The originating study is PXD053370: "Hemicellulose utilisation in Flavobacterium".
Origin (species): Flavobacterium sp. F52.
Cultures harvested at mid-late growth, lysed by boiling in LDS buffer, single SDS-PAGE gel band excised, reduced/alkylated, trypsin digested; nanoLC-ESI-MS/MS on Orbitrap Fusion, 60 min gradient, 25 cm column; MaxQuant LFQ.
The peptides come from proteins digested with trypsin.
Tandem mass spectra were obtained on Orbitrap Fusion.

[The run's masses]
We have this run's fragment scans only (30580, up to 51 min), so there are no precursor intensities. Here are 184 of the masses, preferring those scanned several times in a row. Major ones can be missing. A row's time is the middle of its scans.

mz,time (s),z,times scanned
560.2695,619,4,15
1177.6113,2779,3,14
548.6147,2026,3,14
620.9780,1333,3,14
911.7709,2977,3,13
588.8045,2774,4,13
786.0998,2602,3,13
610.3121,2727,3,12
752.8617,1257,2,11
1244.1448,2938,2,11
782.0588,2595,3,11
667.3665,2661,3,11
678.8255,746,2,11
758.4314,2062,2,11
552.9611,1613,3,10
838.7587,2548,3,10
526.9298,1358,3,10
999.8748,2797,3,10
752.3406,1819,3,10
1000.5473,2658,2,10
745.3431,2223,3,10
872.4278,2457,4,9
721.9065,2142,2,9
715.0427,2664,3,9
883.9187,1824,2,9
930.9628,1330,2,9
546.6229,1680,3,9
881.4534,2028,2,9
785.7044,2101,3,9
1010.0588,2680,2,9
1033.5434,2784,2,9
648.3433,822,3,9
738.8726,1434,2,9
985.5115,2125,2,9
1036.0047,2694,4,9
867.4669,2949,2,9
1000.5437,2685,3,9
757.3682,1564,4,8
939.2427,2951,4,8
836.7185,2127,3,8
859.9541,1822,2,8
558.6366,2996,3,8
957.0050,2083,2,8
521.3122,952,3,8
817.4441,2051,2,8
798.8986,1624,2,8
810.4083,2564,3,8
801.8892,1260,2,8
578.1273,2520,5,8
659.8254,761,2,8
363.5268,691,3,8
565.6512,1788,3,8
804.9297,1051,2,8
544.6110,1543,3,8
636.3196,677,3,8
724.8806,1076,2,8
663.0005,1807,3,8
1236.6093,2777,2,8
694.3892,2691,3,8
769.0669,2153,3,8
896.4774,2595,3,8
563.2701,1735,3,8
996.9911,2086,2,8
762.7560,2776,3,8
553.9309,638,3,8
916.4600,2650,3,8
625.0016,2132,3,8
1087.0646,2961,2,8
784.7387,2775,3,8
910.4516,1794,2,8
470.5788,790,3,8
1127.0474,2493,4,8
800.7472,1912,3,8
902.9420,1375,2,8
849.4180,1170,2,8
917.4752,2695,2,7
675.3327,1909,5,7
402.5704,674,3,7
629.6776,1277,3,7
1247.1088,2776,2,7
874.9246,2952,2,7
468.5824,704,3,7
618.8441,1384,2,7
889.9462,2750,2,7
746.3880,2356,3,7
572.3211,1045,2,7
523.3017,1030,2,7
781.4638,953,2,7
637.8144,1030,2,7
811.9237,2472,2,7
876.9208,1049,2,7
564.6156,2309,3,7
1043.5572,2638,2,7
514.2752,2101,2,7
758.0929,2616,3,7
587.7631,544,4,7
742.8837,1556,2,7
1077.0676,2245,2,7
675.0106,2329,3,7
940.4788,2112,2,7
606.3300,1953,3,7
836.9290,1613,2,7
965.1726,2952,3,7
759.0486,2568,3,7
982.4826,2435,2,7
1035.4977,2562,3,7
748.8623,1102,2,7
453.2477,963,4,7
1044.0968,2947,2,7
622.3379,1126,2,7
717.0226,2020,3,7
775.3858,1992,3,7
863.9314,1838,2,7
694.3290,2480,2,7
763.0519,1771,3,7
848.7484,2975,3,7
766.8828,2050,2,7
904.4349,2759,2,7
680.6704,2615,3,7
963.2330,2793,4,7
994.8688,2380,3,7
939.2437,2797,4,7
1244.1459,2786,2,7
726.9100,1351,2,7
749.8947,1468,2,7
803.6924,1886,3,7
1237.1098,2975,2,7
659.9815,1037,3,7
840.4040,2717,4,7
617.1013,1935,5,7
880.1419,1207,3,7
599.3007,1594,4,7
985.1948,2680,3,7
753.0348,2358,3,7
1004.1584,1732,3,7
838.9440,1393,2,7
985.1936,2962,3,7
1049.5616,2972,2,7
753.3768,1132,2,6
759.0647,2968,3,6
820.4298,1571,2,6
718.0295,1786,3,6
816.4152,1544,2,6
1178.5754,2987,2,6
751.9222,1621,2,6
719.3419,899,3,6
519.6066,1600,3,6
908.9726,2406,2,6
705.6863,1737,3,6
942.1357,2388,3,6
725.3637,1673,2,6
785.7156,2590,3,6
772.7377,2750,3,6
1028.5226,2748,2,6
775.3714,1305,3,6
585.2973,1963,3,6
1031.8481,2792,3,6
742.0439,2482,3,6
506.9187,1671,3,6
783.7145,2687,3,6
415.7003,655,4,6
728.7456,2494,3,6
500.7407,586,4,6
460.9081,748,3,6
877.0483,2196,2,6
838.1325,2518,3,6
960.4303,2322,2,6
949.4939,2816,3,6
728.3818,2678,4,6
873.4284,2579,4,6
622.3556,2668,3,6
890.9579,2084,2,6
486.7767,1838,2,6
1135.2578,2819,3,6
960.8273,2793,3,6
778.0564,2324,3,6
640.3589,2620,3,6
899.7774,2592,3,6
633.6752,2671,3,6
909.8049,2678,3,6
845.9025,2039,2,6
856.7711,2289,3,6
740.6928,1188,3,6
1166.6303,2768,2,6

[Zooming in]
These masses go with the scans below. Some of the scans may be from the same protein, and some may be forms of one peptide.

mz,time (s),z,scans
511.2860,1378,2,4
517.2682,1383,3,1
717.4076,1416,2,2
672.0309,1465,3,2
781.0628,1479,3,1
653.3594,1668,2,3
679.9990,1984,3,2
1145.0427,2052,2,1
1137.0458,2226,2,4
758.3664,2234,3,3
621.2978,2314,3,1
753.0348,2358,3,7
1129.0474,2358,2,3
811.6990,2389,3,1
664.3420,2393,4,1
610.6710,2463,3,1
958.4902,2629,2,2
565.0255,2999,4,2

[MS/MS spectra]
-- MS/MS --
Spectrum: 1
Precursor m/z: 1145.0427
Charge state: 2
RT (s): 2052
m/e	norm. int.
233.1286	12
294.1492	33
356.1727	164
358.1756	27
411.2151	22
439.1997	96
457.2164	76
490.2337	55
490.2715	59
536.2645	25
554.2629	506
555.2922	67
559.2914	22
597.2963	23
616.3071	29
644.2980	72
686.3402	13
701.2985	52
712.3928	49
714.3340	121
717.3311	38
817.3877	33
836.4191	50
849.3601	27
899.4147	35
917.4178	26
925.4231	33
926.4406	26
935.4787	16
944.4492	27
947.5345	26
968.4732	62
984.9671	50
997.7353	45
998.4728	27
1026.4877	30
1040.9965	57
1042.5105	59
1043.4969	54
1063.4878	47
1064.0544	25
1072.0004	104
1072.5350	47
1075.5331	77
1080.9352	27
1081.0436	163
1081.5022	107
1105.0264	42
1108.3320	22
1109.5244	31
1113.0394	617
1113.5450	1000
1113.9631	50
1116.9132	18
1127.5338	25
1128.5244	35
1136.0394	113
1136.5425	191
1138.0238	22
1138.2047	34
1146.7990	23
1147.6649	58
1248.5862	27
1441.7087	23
Sequence: AHFTWATQVGDKVFM[Oxidation]PYM[Oxidation]K (prob. 0.99)
Peak identities: 294.1492 [y(2)]; 356.1727 [b(3)]; 439.1997 [y(3)-H2O]; 457.2164 [b(4)]; 554.2629 [y(4)]; 686.3402 [a(6)]; 701.2985 [y(5)]; 714.3340 [b(6)]; 925.4231 [b(8)-H2O]; 998.4728 [b(17)++]; 1040.9965 [y(17)++]; 1042.5105 [b(9)]; 1063.4878 [b(18)-NH3++]; 1072.0004 [b(18)++]; 1075.5331 [y(8)]; 1109.5244 [y(18)++]; 1113.0394 [parent-CH4SO++]; 1113.5450 [parent-CH4SO++ isotope]; 1136.0394 [parent-H2O++]; 1136.5425 [parent-NH3++]; 1441.7087 [b(13)]

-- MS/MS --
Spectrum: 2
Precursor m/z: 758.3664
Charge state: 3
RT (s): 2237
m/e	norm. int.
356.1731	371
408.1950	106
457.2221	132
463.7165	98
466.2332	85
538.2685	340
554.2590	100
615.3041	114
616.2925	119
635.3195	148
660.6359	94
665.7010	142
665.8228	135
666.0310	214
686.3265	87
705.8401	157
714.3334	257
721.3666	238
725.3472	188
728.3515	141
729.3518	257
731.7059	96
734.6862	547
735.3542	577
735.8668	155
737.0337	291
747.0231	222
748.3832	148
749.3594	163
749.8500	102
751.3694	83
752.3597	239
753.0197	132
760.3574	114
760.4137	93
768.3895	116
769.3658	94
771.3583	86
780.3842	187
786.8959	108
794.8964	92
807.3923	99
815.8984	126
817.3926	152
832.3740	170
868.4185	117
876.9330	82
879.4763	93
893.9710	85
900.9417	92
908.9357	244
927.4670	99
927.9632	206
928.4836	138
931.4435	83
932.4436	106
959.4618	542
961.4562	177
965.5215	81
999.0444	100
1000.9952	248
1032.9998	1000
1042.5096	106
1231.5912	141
Against scan 1, this peptide measures about 15.99 Da lighter. Recurring here: scan 1's b(3), b(4), b(6) and b(9). Shifted by that mass, divided by the ion's charge: that scan's y(4) to 538.2685, y(17)++ to 1032.9998.
Sequence: AHFTWATQVGDKVFM[Oxidation]PYMK (prob. 0.98)
Peak identities: 356.1731 [b(3)]; 408.1950 [b(7)++]; 457.2221 [b(4)]; 463.7165 [b(8)-NH3++]; 466.2332 [y(7)++]; 538.2685 [y(4)]; 616.2925 [y(10)++]; 665.8228 [y(11)++]; 714.3334 [b(6)]; 721.3666 [b(13)++]; 734.6862 [y(18)+++]; 737.0337 [parent-CH4SO+++]; 748.3832 [y(13)-CH4SO++]; 752.3597 [parent-H2O+++]; 780.3842 [y(13)++]; 794.8964 [b(14)++]; 807.3923 [y(14)-NH3++]; 815.8984 [y(14)++]; 832.3740 [y(6)]; 868.4185 [b(15)++]; 908.9357 [y(15)++]; 927.4670 [y(16)-CH4SO++]; 927.9632 [y(16)-CH4SO++ isotope]; 931.4435 [y(7)]; 959.4618 [y(16)++]; 1000.9952 [y(17)-CH4SO++]; 1032.9998 [y(17)++]; 1042.5096 [b(9)]; 1231.5912 [y(10)]

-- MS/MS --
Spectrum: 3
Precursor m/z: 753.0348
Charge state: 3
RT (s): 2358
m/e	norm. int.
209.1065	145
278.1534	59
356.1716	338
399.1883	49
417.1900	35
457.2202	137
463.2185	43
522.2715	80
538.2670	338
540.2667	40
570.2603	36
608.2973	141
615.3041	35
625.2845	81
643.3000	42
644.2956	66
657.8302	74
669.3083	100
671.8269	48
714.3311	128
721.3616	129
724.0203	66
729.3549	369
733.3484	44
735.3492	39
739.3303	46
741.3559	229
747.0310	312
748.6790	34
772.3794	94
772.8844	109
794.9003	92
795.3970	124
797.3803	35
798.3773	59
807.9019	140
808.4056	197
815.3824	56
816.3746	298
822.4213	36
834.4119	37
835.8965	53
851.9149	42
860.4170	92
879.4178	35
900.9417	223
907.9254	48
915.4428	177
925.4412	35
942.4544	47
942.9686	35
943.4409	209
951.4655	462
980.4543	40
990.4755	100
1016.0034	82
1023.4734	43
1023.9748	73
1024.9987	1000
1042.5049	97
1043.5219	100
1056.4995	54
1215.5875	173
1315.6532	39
Compared with scan 2, the neutral mass is about 15.99 Da lighter. Recurring here: that scan's b(3), b(4), b(6), b(9), b(13)++, b(14)++ and y(4). Moved by the same mass, divided by the ion's charge: that scan's b(15)++ to 860.4170, y(6) to 816.3746, y(7) to 915.4428, y(10) to 1215.5875, y(10)++ to 608.2973.
Sequence: AHFTWATQVGDKVFMPYMK (prob. 0.99)
Peak identities: 278.1534 [y(2)]; 356.1716 [b(3)]; 399.1883 [b(7)-H2O++]; 457.2202 [b(4)]; 463.2185 [b(8)-H2O++]; 522.2715 [y(8)++]; 538.2670 [y(4)]; 608.2973 [y(10)++]; 615.3041 [a(5)]; 625.2845 [b(5)-H2O]; 643.3000 [b(5)]; 657.8302 [y(11)++]; 669.3083 [y(5)]; 671.8269 [b(12)++]; 714.3311 [b(6)]; 721.3616 [b(13)++]; 729.3549 [y(18)+++]; 747.0310 [parent-H2O+++]; 772.3794 [y(13)++]; 772.8844 [y(13)++ isotope]; 794.9003 [b(14)++]; 795.3970 [b(14)++ isotope]; 807.9019 [y(14)++]; 808.4056 [y(14)++ isotope]; 815.3824 [b(7)]; 816.3746 [y(6)]; 860.4170 [b(15)++]; 900.9417 [y(15)++]; 915.4428 [y(7)]; 942.4544 [y(16)-H2O++]; 943.4409 [b(8)]; 951.4655 [y(16)++]; 990.4755 [b(17)++]; 1016.0034 [y(17)-H2O++]; 1024.9987 [y(17)++]; 1042.5049 [b(9)]; 1215.5875 [y(10)]

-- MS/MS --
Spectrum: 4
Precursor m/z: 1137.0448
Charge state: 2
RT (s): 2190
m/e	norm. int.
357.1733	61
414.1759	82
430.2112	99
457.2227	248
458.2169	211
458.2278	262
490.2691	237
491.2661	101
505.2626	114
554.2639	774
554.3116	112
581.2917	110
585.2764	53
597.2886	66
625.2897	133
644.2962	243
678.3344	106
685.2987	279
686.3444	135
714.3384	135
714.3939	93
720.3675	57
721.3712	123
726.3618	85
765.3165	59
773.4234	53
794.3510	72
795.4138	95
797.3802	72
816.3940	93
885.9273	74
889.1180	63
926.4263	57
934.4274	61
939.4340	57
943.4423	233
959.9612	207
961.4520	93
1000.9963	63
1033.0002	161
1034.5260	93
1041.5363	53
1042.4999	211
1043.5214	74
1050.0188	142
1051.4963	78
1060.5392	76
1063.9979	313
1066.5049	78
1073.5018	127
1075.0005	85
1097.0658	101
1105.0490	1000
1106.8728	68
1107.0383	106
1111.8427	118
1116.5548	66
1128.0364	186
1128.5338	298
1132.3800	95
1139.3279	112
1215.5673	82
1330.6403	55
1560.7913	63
The same neutral mass as scan 2, at another charge. A modification may sit on another residue here, which would move the fragments between the two sites. Shared peaks include that scan's b(4), b(6), b(9), b(13)++ and y(17)++.
Sequence: AHFTWATQVGDKVFMPYM[Oxidation]K (prob. 0.98)
Peak identities: 457.2227 [b(4)]; 490.2691 [y(4)-CH4SO]; 554.2639 [y(4)]; 625.2897 [b(5)-H2O]; 685.2987 [y(5)]; 686.3444 [a(6)]; 714.3384 [b(6)]; 721.3712 [b(13)++]; 797.3802 [b(7)-H2O]; 926.4263 [b(8)-NH3]; 943.4423 [b(8)]; 1000.9963 [y(17)-CH4SO++]; 1033.0002 [y(17)++]; 1042.4999 [b(9)]; 1063.9979 [b(18)++]; 1105.0490 [parent-CH4SO++]; 1128.0364 [parent-H2O++]; 1128.5338 [parent-NH3++]; 1330.6403 [y(11)]

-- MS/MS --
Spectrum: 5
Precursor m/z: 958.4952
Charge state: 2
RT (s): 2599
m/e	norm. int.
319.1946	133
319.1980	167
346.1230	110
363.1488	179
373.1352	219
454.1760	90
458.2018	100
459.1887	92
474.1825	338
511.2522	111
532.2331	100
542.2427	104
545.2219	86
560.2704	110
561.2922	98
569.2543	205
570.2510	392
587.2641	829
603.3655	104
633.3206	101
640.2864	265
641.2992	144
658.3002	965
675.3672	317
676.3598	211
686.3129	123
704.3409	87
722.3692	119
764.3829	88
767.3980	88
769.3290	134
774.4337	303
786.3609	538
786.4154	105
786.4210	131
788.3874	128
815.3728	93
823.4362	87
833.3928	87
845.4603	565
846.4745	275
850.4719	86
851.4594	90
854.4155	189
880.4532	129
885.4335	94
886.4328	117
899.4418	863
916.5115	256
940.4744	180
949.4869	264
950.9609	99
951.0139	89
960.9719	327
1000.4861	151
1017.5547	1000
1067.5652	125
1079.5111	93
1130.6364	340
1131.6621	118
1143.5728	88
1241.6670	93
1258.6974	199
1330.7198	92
Sequence: TDEQLAQITAAVNELTAK (prob. 0.99)
Peak identities: 319.1980 [y(3)]; 346.1230 [b(3)]; 373.1352 [internal DEQ]; 474.1825 [b(4)]; 569.2543 [b(5)-H2O]; 587.2641 [b(5)]; 640.2864 [b(6)-H2O]; 658.3002 [b(6)]; 675.3672 [y(6)]; 769.3290 [b(7)-NH3]; 774.4337 [y(7)]; 786.3609 [b(7)]; 845.4603 [y(8)]; 850.4719 [y(16)++]; 899.4418 [b(8)]; 916.5115 [y(9)]; 949.4869 [parent-H2O++]; 1000.4861 [b(9)]; 1017.5547 [y(10)]; 1130.6364 [y(11)]; 1241.6670 [y(12)-NH3]; 1258.6974 [y(12)]

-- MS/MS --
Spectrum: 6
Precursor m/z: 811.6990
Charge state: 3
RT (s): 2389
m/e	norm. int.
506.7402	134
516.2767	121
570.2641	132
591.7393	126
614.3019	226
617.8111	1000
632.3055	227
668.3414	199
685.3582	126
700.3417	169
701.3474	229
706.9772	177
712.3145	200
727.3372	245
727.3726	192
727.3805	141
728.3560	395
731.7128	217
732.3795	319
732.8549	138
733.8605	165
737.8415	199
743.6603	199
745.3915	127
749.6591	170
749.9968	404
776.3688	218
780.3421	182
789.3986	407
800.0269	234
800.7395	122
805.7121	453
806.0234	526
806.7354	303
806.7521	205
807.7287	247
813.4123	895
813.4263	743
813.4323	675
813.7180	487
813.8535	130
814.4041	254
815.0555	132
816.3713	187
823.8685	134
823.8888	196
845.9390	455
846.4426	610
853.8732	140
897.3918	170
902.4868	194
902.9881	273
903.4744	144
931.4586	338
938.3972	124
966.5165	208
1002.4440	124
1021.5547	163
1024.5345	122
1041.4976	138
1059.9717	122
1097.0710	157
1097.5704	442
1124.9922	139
Sequence: SVENKDDMDFIQHFSFMNTK (prob. 0.90)
Peak identities: 570.2641 [y(9)++]; 617.8111 [y(10)-H2O++]; 700.3417 [y(11)++]; 727.3372 [y(6)]; 749.6591 [y(18)+++]; 749.9968 [y(18)+++ isotope]; 780.3421 [b(13)++]; 806.0234 [parent-NH3+++]; 853.8732 [b(14)++]; 897.3918 [b(15)++]; 938.3972 [y(15)++]; 1002.4440 [y(16)++]

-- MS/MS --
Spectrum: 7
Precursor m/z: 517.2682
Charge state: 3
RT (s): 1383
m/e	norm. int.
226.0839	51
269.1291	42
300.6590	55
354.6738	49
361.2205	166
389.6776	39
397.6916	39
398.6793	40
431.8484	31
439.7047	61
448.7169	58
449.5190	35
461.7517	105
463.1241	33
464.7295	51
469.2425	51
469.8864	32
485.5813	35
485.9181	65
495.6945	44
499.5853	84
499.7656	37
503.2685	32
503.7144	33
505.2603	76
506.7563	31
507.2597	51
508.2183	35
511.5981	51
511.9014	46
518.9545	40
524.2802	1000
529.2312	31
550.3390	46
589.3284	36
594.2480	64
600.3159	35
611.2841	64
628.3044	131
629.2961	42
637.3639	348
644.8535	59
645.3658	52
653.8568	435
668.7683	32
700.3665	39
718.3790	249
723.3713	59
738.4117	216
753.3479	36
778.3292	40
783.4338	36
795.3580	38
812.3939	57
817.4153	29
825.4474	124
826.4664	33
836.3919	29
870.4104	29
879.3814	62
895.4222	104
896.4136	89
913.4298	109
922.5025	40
Sequence: NEERVPSTLYSVR (prob. 0.99)
From: Taurine catabolism dioxygenase TauD (SAMN02927916_1255, A0ABY0LG95, Flavobacterium anhuiense)
Peak identities: 226.0839 [b(2)-H2O]; 354.6738 [b(6)-NH3++]; 361.2205 [y(3)]; 397.6916 [b(7)-H2O++]; 448.7169 [b(8)-NH3++]; 461.7517 [y(8)++]; 505.2603 [b(9)-NH3++]; 507.2597 [y(4)-NH3]; 511.5981 [parent-NH3+++]; 524.2802 [y(4)]; 529.2312 [b(4)]; 589.3284 [y(10)++]; 611.2841 [b(5)-NH3]; 628.3044 [b(5)]; 637.3639 [y(5)]; 644.8535 [y(11)-H2O++]; 653.8568 [y(11)++]; 718.3790 [y(12)++]; 738.4117 [y(6)]; 795.3580 [b(7)-NH3]; 812.3939 [b(7)]; 825.4474 [y(7)]; 895.4222 [b(8)-H2O]; 896.4136 [b(8)-NH3]; 913.4298 [b(8)]; 922.5025 [y(8)]

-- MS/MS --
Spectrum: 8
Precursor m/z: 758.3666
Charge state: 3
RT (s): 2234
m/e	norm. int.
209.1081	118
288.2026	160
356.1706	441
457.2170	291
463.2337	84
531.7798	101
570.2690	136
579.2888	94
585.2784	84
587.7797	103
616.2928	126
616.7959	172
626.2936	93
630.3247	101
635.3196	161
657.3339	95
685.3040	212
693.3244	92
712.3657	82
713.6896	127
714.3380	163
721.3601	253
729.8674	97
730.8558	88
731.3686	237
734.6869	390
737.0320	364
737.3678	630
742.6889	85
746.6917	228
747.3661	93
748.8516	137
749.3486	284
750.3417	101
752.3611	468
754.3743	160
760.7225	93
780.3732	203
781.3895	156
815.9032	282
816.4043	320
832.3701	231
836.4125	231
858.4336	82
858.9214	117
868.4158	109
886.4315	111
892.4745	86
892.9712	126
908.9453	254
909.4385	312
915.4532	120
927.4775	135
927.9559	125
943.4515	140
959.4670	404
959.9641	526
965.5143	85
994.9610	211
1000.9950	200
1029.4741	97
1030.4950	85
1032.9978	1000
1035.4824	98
Same precursor as scan 2 and at about the same time. The peaks in common include that scan's y(6), y(10)++, y(13)++, y(14)++, y(15)++, y(16)++, y(17)++ and y(18)+++.
Sequence: AHFTWATQVGDKVFM[Oxidation]PYMK (prob. 0.98)
Peak identities: 356.1706 [b(3)]; 457.2170 [b(4)]; 587.7797 [y(9)++]; 616.2928 [y(10)++]; 616.7959 [y(10)++ isotope]; 685.3040 [y(5)]; 712.3657 [b(13)-H2O++]; 714.3380 [b(6)]; 721.3601 [b(13)++]; 729.8674 [y(12)++]; 734.6869 [y(18)+++]; 737.0320 [parent-CH4SO+++]; 737.3678 [parent-CH4SO+++ isotope]; 752.3611 [parent-H2O+++]; 780.3732 [y(13)++]; 815.9032 [y(14)++]; 816.4043 [y(14)++ isotope]; 832.3701 [y(6)]; 868.4158 [b(15)++]; 908.9453 [y(15)++]; 943.4515 [b(8)]; 959.4670 [y(16)++]; 959.9641 [y(16)++ isotope]; 1000.9950 [y(17)-CH4SO++]; 1032.9978 [y(17)++]

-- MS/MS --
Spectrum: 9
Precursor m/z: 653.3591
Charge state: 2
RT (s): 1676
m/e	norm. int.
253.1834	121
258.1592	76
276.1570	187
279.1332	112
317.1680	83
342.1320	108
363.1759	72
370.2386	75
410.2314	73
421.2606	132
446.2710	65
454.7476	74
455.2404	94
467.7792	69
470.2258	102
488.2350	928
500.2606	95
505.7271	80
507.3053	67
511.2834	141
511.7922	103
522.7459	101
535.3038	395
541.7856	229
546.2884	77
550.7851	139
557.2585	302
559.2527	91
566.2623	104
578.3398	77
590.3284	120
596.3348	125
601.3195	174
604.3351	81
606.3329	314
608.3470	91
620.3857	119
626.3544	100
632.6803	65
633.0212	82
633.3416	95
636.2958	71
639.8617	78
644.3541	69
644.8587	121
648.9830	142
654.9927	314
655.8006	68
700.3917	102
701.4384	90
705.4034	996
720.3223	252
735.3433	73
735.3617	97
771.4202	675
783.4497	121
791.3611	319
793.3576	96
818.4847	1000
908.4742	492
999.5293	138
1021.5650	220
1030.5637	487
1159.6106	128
Sequence: GGGILHAVIPDEK (prob. 0.99)
From: Taurine catabolism dioxygenase TauD (SAMN02927916_1255, A0ABY0LG95, Flavobacterium anhuiense)
Peak identities: 276.1570 [y(2)]; 342.1320 [internal PDE]; 454.7476 [y(8)++]; 470.2258 [y(4)-H2O]; 488.2350 [y(4)]; 507.3053 [a(6)]; 511.2834 [y(9)++]; 535.3038 [b(6)]; 578.3398 [a(7)]; 596.3348 [y(11)++]; 601.3195 [y(5)]; 606.3329 [b(7)]; 644.3541 [parent-H2O++]; 644.8587 [parent-NH3++]; 700.3917 [y(6)]; 705.4034 [b(8)]; 771.4202 [y(7)]; 818.4847 [b(9)]; 908.4742 [y(8)]; 1021.5650 [y(9)]; 1030.5637 [b(11)]; 1159.6106 [b(12)]

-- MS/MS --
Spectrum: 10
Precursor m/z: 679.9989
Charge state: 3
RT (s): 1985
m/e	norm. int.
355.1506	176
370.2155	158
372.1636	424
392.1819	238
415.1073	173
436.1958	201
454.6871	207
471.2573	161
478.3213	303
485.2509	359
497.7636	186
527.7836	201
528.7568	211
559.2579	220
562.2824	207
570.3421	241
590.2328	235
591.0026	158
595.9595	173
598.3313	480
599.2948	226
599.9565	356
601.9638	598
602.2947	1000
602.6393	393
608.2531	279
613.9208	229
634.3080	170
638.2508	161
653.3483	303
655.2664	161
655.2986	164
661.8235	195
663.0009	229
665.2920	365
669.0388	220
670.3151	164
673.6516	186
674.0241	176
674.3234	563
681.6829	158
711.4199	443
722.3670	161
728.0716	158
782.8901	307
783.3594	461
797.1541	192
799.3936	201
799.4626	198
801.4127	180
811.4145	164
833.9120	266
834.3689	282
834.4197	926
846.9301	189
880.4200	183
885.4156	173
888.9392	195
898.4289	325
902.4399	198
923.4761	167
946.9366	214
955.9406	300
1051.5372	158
Sequence: SFHLLIIDDNSPDHTADK (prob. 0.90)
Peak identities: 372.1636 [b(3)]; 392.1819 [y(7)++]; 485.2509 [b(4)]; 527.7836 [b(9)++]; 598.3313 [b(5)]; 601.9638 [y(16)+++]; 602.2947 [y(16)+++ isotope]; 674.3234 [parent-NH3+++]; 711.4199 [b(6)]; 783.3594 [y(7)]; 833.9120 [y(15)++]; 880.4200 [b(16)-NH3++]; 888.9392 [b(16)++]; 902.4399 [y(16)++]

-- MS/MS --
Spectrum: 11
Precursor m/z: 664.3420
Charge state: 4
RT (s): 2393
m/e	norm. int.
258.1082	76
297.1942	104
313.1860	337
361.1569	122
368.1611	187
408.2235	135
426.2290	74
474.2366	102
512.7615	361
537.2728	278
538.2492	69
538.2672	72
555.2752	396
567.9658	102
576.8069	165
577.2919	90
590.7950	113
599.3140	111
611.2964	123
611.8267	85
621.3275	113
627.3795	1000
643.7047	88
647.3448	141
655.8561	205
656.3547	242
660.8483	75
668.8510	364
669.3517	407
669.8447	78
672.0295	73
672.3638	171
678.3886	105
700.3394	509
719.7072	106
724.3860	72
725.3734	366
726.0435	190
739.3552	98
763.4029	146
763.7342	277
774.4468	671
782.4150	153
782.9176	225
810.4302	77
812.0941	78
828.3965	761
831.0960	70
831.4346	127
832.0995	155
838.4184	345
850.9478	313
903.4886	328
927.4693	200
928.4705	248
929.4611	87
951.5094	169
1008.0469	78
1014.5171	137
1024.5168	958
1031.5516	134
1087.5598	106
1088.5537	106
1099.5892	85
Sequence: YGFIC[Carbamidomethyl]SLLHGAVPSKPVQYYAQR (prob. 0.99)
From: Taurine catabolism dioxygenase TauD (SAMN02927916_1255, A0ABY0LG95, Flavobacterium anhuiense)
Peak identities: 313.1860 [internal PSK]; 368.1611 [b(3)]; 474.2366 [internal IC[Carbamidomethyl]SL]; 512.7615 [y(8)++]; 537.2728 [y(4)]; 576.8069 [y(9)++]; 668.8510 [y(11)++]; 669.3517 [y(11)++ isotope]; 672.0295 [y(18)+++]; 672.3638 [y(18)+++ isotope]; 700.3394 [y(5)]; 725.3734 [y(19)+++]; 782.4150 [y(14)++]; 782.9176 [y(14)++ isotope]; 812.0941 [y(21)+++]; 828.3965 [y(6)]; 831.0960 [y(22)+++]; 831.4346 [y(22)+++ isotope]; 850.9478 [y(15)++]; 927.4693 [y(7)]; 1024.5168 [y(8)]; 1087.5598 [y(19)++]

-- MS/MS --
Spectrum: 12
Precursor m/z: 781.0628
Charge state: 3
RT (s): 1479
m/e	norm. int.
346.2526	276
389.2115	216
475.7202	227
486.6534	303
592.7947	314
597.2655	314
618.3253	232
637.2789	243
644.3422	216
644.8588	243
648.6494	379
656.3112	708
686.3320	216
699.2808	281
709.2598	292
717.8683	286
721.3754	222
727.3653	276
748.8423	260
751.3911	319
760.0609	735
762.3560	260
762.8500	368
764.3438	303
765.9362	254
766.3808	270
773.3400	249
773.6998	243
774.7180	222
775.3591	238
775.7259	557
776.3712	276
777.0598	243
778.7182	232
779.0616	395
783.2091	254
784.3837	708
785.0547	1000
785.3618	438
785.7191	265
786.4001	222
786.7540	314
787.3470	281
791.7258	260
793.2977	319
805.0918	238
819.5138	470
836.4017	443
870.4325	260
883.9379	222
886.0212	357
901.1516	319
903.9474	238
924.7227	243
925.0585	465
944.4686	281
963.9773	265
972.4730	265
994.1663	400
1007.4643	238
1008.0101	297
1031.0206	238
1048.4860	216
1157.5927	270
Sequence: GGGILHAVIPDEKM[Oxidation]AATQTGSGSK (prob. 0.90)
From: Taurine catabolism dioxygenase TauD (SAMN02927916_1255, A0ABY0LG95, Flavobacterium anhuiense)
Peak identities: 656.3112 [y(13)++]; 717.8683 [b(14)++]; 762.3560 [y(15)++]; 836.4017 [y(9)]; 903.9474 [y(18)++]; 963.9773 [y(19)-NH3++]; 972.4730 [y(19)++]

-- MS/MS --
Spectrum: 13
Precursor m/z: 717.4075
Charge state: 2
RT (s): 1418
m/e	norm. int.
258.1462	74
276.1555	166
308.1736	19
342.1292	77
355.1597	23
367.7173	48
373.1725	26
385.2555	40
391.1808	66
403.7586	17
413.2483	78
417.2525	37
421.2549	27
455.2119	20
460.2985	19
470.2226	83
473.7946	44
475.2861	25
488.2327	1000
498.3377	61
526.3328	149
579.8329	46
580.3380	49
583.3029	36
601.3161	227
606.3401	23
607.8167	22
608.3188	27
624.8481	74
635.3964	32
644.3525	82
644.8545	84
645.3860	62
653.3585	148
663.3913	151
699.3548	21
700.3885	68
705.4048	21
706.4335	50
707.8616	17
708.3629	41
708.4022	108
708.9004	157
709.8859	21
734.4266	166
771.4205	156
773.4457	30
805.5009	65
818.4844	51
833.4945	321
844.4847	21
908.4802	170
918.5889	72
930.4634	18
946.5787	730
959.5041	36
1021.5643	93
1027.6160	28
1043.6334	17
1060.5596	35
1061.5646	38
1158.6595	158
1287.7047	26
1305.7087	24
Relative to scan 9, this peptide measures about 128.10 Da heavier. The peaks in common include that scan's y(2), y(4), y(5), y(6), y(7), y(8) and y(9). Moved by the same mass: scan 9's b(6) to 663.3913 (b(7) here), b(7) to 734.4266 (b(8) here), b(8) to 833.4945 (b(9) here), b(9) to 946.5787 (b(10) here), b(11) to 1158.6595 (b(12) here).
Sequence: KGGGILHAVIPDEK (prob. 0.99)
From: Taurine catabolism dioxygenase TauD (SAMN02927916_1255, A0ABY0LG95, Flavobacterium anhuiense)
Peak identities: 258.1462 [y(2)-H2O]; 276.1555 [y(2)]; 342.1292 [internal PDE]; 367.7173 [b(8)++]; 373.1725 [y(3)-H2O]; 385.2555 [a(5)]; 391.1808 [y(3)]; 413.2483 [b(5)]; 417.2525 [b(9)++]; 421.2549 [internal GILH]; 455.2119 [internal IPDE]; 470.2226 [y(4)-H2O]; 473.7946 [b(10)++]; 488.2327 [y(4)]; 498.3377 [a(6)]; 526.3328 [b(6)]; 579.8329 [b(12)++]; 580.3380 [b(12)++ isotope]; 583.3029 [y(5)-H2O]; 601.3161 [y(5)]; 624.8481 [y(12)++]; 635.3964 [a(7)]; 644.3525 [b(13)++]; 644.8545 [b(13)++ isotope]; 645.3860 [b(7)-H2O]; 653.3585 [y(13)++]; 663.3913 [b(7)]; 700.3885 [y(6)]; 706.4335 [a(8)]; 708.4022 [parent-H2O++]; 708.9004 [parent-H2O++ isotope]; 734.4266 [b(8)]; 771.4205 [y(7)]; 805.5009 [a(9)]; 833.4945 [b(9)]; 908.4802 [y(8)]; 918.5889 [a(10)]; 946.5787 [b(10)]; 1021.5643 [y(9)]; 1043.6334 [b(11)]; 1158.6595 [b(12)]; 1287.7047 [b(13)]; 1305.7087 [y(13)]
Probable co-eluting peptide: AETATDAQGLLSQK (2+, m/z 716.86): 475.2861 [y(4)]; 773.4457 [y(7)]; 844.4847 [y(8)]; 1060.5596 [y(10)]

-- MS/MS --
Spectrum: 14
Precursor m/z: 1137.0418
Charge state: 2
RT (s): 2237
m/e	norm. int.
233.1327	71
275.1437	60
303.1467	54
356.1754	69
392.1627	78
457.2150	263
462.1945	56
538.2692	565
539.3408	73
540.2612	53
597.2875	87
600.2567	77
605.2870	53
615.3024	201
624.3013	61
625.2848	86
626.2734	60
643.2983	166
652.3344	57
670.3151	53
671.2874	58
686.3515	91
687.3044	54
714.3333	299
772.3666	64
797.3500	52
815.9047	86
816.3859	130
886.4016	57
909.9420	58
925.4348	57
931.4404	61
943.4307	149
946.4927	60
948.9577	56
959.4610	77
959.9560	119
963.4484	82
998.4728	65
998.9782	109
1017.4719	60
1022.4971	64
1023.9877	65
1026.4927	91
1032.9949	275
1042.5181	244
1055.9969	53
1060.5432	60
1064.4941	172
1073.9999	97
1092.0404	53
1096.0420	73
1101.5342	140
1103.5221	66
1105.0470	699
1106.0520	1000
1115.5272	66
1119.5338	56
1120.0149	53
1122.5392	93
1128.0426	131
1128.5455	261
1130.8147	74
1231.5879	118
Same precursor as scan 4. A modification may sit on another residue here, which would move the fragments between the two sites. Shared peaks include that scan's b(4), b(6), b(8), b(9) and y(17)++.
Sequence: AHFTWATQVGDKVFM[Oxidation]PYMK (prob. 0.99)
Peak identities: 356.1754 [b(3)]; 392.1627 [internal FM[Oxidation]P]; 457.2150 [b(4)]; 538.2692 [y(4)]; 615.3024 [a(5)]; 625.2848 [b(5)-H2O]; 643.2983 [b(5)]; 714.3333 [b(6)]; 815.9047 [y(14)++]; 925.4348 [b(8)-H2O]; 931.4404 [y(7)]; 943.4307 [b(8)]; 959.4610 [y(16)++]; 959.9560 [y(16)++ isotope]; 998.4728 [b(17)++]; 998.9782 [b(17)++ isotope]; 1023.9877 [y(17)-H2O++]; 1032.9949 [y(17)++]; 1042.5181 [b(9)]; 1101.5342 [y(18)++]; 1105.0470 [parent-CH4SO++]; 1128.0426 [parent-H2O++]; 1128.5455 [parent-NH3++]; 1231.5879 [y(10)]

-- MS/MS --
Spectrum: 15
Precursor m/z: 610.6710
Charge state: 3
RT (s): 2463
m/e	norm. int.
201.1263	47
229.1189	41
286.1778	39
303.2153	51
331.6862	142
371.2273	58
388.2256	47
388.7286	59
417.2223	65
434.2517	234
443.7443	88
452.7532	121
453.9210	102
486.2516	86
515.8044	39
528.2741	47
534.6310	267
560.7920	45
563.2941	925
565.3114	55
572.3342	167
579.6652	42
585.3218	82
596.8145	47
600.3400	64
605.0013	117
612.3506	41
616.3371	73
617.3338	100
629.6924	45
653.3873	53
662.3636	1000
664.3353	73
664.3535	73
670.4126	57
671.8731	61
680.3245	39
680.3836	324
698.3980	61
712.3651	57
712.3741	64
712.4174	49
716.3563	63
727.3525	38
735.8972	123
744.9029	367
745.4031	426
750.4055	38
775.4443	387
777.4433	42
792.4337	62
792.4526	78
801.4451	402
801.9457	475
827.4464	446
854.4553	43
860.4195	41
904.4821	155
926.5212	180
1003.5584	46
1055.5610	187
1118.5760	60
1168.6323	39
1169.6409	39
Sequence: DLIEKLDVELVEMKR (prob. 0.99)
Peak identities: 201.1263 [a(2)]; 229.1189 [b(2)]; 303.2153 [y(2)]; 331.6862 [y(5)++]; 371.2273 [internal IEK]; 388.2256 [y(6)++]; 417.2223 [y(3)-NH3]; 434.2517 [y(3)]; 443.7443 [y(7)-H2O++]; 452.7532 [y(7)++]; 486.2516 [internal EKLD]; 528.2741 [b(9)++]; 534.6310 [y(13)+++]; 563.2941 [y(4)]; 605.0013 [parent-NH3+++]; 616.3371 [y(10)++]; 662.3636 [y(5)]; 671.8731 [y(11)-NH3++]; 680.3836 [y(11)++]; 712.4174 [b(6)]; 735.8972 [y(12)-H2O++]; 744.9029 [y(12)++]; 745.4031 [y(12)++ isotope]; 775.4443 [y(6)]; 792.4526 [y(13)-H2O++]; 801.4451 [y(13)++]; 801.9457 [y(13)++ isotope]; 827.4464 [b(7)]; 904.4821 [y(7)]; 926.5212 [b(8)]; 1003.5584 [y(8)]; 1055.5610 [b(9)]; 1118.5760 [y(9)]; 1168.6323 [b(10)]; 1169.6409 [b(10) isotope]

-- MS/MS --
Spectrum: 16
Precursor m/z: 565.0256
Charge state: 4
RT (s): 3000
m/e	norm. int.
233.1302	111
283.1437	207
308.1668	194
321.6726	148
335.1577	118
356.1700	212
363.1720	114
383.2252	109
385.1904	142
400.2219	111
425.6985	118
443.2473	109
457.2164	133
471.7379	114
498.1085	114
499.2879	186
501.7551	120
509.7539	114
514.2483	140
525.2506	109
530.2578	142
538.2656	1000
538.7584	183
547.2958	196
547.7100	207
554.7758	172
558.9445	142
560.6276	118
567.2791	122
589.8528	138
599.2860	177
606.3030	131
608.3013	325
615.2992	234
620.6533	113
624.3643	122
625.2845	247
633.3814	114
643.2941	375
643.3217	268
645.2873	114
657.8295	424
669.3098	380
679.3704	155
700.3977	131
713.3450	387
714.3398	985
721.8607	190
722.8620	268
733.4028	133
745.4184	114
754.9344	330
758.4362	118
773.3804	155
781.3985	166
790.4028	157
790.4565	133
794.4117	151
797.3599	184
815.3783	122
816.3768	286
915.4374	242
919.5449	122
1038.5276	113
Same neutral mass as scan 3, in a different charge state, but 11 min later. The peaks in common include scan 3's b(6), b(7), y(4), y(5), y(6), y(7), y(10)++ and y(11)++.
Sequence: AHFTWATQVGDKVFMPYMK (prob. 0.99)
Peak identities: 335.1577 [y(5)++]; 356.1700 [b(3)]; 457.2164 [b(4)]; 538.2656 [y(4)]; 599.2860 [y(10)-H2O++]; 606.3030 [b(16)+++]; 608.3013 [y(10)++]; 615.2992 [a(5)]; 625.2845 [b(5)-H2O]; 643.2941 [b(5)]; 657.8295 [y(11)++]; 669.3098 [y(5)]; 713.3450 [y(12)-NH3++]; 714.3398 [b(6)]; 721.8607 [y(12)++]; 797.3599 [b(7)-H2O]; 815.3783 [b(7)]; 816.3768 [y(6)]; 915.4374 [y(7)]

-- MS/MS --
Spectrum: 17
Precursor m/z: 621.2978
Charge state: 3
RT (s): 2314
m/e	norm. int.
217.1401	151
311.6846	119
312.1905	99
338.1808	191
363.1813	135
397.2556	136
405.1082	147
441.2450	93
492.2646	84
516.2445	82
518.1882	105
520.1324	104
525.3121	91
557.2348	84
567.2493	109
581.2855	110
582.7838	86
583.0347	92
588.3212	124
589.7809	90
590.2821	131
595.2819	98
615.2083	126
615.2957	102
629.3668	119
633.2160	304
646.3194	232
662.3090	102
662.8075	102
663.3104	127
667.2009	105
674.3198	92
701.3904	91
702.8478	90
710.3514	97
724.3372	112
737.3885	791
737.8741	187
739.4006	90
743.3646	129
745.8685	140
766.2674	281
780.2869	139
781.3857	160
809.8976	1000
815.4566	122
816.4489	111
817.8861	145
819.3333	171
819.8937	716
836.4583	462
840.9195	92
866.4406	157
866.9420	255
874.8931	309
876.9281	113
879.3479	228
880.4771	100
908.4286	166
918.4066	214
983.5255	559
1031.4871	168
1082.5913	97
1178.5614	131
Sequence: IN[Deamidated]C[Carbamidomethyl]EDFVFVDPQHLK (prob. 0.95)
Peak identities: 311.6846 [y(5)++]; 397.2556 [y(3)]; 405.1082 [internal N[Deamidated]C[Carbamidomethyl]E]; 492.2646 [y(8)++]; 518.1882 [b(4)]; 520.1324 [internal N[Deamidated]C[Carbamidomethyl]ED]; 525.3121 [y(4)]; 615.2083 [b(5)-H2O]; 615.2957 [parent-H2O+++]; 633.2160 [b(5)]; 737.3885 [y(6)]; 780.2869 [b(6)]; 836.4583 [y(7)]; 874.8931 [y(14)++]; 879.3479 [b(7)]; 983.5255 [y(8)]; 1082.5913 [y(9)]

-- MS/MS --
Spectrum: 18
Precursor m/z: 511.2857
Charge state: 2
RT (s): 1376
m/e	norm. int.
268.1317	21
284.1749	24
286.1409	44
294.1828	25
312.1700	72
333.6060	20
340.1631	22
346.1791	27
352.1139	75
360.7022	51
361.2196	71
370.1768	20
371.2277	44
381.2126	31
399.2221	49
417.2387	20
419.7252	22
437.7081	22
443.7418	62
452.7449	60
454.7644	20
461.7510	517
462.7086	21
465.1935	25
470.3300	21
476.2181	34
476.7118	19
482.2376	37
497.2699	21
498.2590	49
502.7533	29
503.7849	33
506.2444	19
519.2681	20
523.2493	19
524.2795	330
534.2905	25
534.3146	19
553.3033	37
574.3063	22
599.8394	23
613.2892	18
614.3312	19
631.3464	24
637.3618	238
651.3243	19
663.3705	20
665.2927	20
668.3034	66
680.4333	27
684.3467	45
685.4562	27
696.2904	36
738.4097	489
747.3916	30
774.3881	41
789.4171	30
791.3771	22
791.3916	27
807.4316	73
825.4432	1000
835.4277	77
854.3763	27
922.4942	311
Relative to scan 7, this peptide measures about 528.23 Da lighter. Shared peaks include that scan's y(3), y(4), y(5), y(6), y(7), y(8) and y(8)++.
Sequence: VPSTLYSVR (prob. 0.99)
From: Taurine catabolism dioxygenase TauD (SAMN02927916_1255, A0ABY0LG95, Flavobacterium anhuiense)
Peak identities: 360.7022 [y(6)-H2O++]; 361.2196 [y(3)]; 399.2221 [internal PSTL]; 452.7449 [y(8)-H2O++]; 461.7510 [y(8)++]; 524.2795 [y(4)]; 637.3618 [y(5)]; 738.4097 [y(6)]; 807.4316 [y(7)-H2O]; 825.4432 [y(7)]; 922.4942 [y(8)]

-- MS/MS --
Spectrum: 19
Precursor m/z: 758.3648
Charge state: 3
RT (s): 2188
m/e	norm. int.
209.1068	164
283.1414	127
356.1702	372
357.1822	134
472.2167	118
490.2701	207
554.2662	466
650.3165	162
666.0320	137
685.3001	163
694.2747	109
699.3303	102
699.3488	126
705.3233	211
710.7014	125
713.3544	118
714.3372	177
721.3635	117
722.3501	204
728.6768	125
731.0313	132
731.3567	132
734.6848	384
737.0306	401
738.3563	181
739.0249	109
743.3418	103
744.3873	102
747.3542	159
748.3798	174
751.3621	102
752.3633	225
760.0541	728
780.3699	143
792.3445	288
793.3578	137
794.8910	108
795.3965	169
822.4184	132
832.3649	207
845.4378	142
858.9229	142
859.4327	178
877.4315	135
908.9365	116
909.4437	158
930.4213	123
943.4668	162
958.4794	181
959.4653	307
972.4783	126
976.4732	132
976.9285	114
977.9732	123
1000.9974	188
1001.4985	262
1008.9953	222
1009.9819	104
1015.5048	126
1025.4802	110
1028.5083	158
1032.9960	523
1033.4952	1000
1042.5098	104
The same neutral mass as scan 4, in a different charge state and at about the same time. Shared peaks include scan 4's b(6), b(9), b(13)++, y(4), y(5) and y(17)++.
Sequence: AHFTWATQVGDKVFMPYM[Oxidation]K (prob. 0.98)
Peak identities: 209.1068 [b(2)]; 356.1702 [b(3)]; 472.2167 [b(8)++]; 554.2662 [y(4)]; 685.3001 [y(5)]; 714.3372 [b(6)]; 721.3635 [b(13)++]; 734.6848 [y(18)+++]; 737.0306 [parent-CH4SO+++]; 748.3798 [y(13)-CH4SO++]; 752.3633 [parent-H2O+++]; 780.3699 [y(13)++]; 794.8910 [b(14)++]; 795.3965 [b(14)++ isotope]; 832.3649 [y(6)]; 908.9365 [b(16)++]; 909.4437 [b(16)++ isotope]; 959.4653 [y(16)++]; 1000.9974 [y(17)-CH4SO++]; 1001.4985 [y(17)-CH4SO++ isotope]; 1025.4802 [b(9)-NH3]; 1032.9960 [y(17)++]; 1033.4952 [y(17)++ isotope]; 1042.5098 [b(9)]

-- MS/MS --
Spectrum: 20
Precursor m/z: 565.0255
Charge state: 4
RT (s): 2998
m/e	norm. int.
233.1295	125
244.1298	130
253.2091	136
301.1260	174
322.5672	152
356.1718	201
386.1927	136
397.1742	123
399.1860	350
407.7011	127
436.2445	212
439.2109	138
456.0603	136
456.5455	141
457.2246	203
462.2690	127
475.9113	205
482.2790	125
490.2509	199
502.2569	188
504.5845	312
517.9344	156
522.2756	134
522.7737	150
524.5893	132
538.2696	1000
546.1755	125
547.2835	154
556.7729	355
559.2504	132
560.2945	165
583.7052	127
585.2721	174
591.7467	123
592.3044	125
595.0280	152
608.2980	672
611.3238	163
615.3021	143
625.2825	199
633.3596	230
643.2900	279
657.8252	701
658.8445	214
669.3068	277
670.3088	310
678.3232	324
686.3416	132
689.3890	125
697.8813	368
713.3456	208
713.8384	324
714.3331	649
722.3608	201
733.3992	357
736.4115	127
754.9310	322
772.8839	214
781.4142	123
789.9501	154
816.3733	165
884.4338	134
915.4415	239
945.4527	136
Same precursor as scan 16 and at about the same time. Shared peaks include scan 16's b(5), b(6), y(4), y(5), y(6), y(7), y(10)++ and y(11)++.
Sequence: AHFTWATQVGDKVFMPYMK (prob. 0.99)
Peak identities: 356.1718 [b(3)]; 399.1860 [b(7)-H2O++]; 439.2109 [b(4)-H2O]; 457.2246 [b(4)]; 522.2756 [y(8)++]; 522.7737 [y(8)++ isotope]; 538.2696 [y(4)]; 608.2980 [y(10)++]; 615.3021 [a(5)]; 625.2825 [b(5)-H2O]; 643.2900 [b(5)]; 657.8252 [y(11)++]; 669.3068 [y(5)]; 686.3416 [a(6)]; 713.3456 [y(12)-NH3++]; 714.3331 [b(6)]; 816.3733 [y(6)]; 915.4415 [y(7)]

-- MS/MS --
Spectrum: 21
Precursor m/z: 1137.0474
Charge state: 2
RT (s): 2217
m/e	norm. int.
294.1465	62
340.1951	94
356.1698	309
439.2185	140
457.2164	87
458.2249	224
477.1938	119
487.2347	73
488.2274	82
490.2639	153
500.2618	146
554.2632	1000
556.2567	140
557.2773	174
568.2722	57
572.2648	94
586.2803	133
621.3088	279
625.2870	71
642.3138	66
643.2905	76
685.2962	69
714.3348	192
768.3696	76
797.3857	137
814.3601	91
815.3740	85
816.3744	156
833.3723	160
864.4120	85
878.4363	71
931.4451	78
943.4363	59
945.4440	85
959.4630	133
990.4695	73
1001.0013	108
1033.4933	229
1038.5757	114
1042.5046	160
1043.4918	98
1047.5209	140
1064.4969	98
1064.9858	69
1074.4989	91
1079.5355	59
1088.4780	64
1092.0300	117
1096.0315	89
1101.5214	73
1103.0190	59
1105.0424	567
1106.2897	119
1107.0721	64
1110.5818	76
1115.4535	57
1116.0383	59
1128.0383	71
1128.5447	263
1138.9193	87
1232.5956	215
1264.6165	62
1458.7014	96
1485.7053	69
Same neutral mass as scan 8, at another charge and at about the same time. A modification may sit on another residue here, which would move the fragments between the two sites. The peaks in common include that scan's b(3), b(4), b(6), b(8), y(5) and y(16)++.
Sequence: AHFTWATQVGDKVFMPYM[Oxidation]K (prob. 0.99)
Peak identities: 294.1465 [y(2)]; 356.1698 [b(3)]; 457.2164 [b(4)]; 490.2639 [y(4)-CH4SO]; 554.2632 [y(4)]; 625.2870 [b(5)-H2O]; 643.2905 [b(5)]; 685.2962 [y(5)]; 714.3348 [b(6)]; 768.3696 [y(6)-CH4SO]; 815.3740 [b(7)]; 931.4451 [y(7)]; 943.4363 [b(8)]; 959.4630 [y(16)++]; 990.4695 [b(17)++]; 1042.5046 [b(9)]; 1101.5214 [y(18)++]; 1105.0424 [parent-CH4SO++]; 1128.0383 [parent-H2O++]; 1458.7014 [y(12)]

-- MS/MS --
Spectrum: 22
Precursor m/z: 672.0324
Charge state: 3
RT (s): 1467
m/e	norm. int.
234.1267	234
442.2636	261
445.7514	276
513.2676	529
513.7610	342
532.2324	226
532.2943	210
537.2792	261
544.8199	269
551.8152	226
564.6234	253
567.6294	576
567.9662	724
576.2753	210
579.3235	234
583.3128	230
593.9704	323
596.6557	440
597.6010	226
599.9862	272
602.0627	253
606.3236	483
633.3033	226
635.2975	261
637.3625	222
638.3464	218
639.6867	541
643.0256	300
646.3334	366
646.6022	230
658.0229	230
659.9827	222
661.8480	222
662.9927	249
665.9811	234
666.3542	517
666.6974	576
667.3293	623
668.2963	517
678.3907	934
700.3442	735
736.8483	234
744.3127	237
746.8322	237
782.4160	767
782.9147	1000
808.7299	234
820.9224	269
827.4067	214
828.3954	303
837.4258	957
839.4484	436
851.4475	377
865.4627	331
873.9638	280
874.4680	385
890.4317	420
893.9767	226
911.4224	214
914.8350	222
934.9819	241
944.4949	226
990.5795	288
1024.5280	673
Against scan 11, the neutral mass is about 640.26 Da lighter. Recurring here: that scan's y(4), y(5), y(6), y(8) and y(14)++.
Sequence: SLLHGAVPSKPVQYYAQR (prob. 0.90)
From: Taurine catabolism dioxygenase TauD (SAMN02927916_1255, A0ABY0LG95, Flavobacterium anhuiense)
Peak identities: 537.2792 [y(4)]; 579.3235 [b(6)]; 637.3625 [internal PSKPVQ]; 643.0256 [y(17)+++]; 666.3542 [parent-NH3+++]; 678.3907 [b(7)]; 700.3442 [y(5)]; 782.4160 [y(14)++]; 782.9147 [y(14)++ isotope]; 828.3954 [y(6)]; 990.5795 [b(10)]; 1024.5280 [y(8)]

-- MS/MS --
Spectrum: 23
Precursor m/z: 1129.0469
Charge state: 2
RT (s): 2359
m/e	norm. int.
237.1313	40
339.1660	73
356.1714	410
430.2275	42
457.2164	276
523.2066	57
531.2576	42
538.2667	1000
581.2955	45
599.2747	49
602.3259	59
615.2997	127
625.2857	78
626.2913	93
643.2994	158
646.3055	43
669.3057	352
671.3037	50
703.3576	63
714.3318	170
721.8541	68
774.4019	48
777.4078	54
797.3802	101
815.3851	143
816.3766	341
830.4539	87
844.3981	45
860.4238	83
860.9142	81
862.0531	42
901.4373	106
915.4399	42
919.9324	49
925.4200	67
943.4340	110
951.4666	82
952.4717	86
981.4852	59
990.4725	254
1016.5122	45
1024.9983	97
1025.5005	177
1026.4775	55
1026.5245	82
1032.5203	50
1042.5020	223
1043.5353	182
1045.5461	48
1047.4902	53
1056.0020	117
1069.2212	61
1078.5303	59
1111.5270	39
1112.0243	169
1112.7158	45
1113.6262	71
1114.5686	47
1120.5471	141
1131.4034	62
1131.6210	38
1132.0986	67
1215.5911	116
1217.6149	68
The same neutral mass as scan 3, in a different charge state and at about the same time. Shared peaks include scan 3's b(17)++, y(4), y(5), y(6), y(7), y(10), y(16)++ and y(17)++.
Sequence: AHFTWATQVGDKVFMPYMK (prob. 0.99)
Peak identities: 356.1714 [b(3)]; 457.2164 [b(4)]; 538.2667 [y(4)]; 599.2747 [b(11)-NH3++]; 615.2997 [a(5)]; 625.2857 [b(5)-H2O]; 643.2994 [b(5)]; 669.3057 [y(5)]; 714.3318 [b(6)]; 721.8541 [y(12)++]; 797.3802 [b(7)-H2O]; 815.3851 [b(7)]; 816.3766 [y(6)]; 860.4238 [b(15)++]; 915.4399 [y(7)]; 925.4200 [b(8)-H2O]; 943.4340 [b(8)]; 951.4666 [y(16)++]; 981.4852 [b(17)-H2O++]; 990.4725 [b(17)++]; 1024.9983 [y(17)++]; 1025.5005 [y(17)++ isotope]; 1026.5245 [y(8)-NH3]; 1042.5020 [b(9)]; 1043.5353 [y(8)]; 1047.4902 [b(18)-NH3++]; 1056.0020 [b(18)++]; 1120.5471 [parent-NH3++]; 1215.5911 [y(10)]

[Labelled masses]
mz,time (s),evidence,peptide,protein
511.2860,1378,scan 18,VPSTLYSVR,Taurine catabolism dioxygenase TauD (A0ABY0LG95)
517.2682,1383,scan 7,NEERVPSTLYSVR,Taurine catabolism dioxygenase TauD (A0ABY0LG95)
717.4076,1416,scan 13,KGGGILHAVIPDEK,Taurine catabolism dioxygenase TauD (A0ABY0LG95)
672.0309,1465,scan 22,SLLHGAVPSKPVQYYAQR,Taurine catabolism dioxygenase TauD (A0ABY0LG95)
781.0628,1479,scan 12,GGGILHAVIPDEKM[Oxidation]AATQTGSGSK,Taurine catabolism dioxygenase TauD (A0ABY0LG95)
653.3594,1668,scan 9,GGGILHAVIPDEK,Taurine catabolism dioxygenase TauD (A0ABY0LG95)
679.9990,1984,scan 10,SFHLLIIDDNSPDHTADK,-
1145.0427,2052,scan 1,AHFTWATQVGDKVFM[Oxidation]PYM[Oxidation]K,-
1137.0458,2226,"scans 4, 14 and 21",AHFTWATQVGDKVFM[Oxidation]PYMK,-
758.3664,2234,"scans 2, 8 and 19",AHFTWATQVGDKVFM[Oxidation]PYMK,-
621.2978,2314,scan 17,IN[Deamidated]C[Carbamidomethyl]EDFVFVDPQHLK,-
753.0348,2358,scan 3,AHFTWATQVGDKVFMPYMK,-
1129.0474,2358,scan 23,AHFTWATQVGDKVFMPYMK,-
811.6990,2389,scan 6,SVENKDDMDFIQHFSFMNTK,-
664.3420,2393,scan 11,YGFIC[Carbamidomethyl]SLLHGAVPSKPVQYYAQR,Taurine catabolism dioxygenase TauD (A0ABY0LG95)
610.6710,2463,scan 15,DLIEKLDVELVEMKR,-
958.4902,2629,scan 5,TDEQLAQITAAVNELTAK,-
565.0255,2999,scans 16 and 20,AHFTWATQVGDKVFMPYMK,-

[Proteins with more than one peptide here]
- Scans 7, 9, 11, 12, 13, 18 and 22: 7 peptides of Taurine catabolism dioxygenase TauD (SAMN02927916_1255, A0ABY0LG95, Flavobacterium anhuiense). These scans cover residues 123-170 and 196-208 of its 370 residues.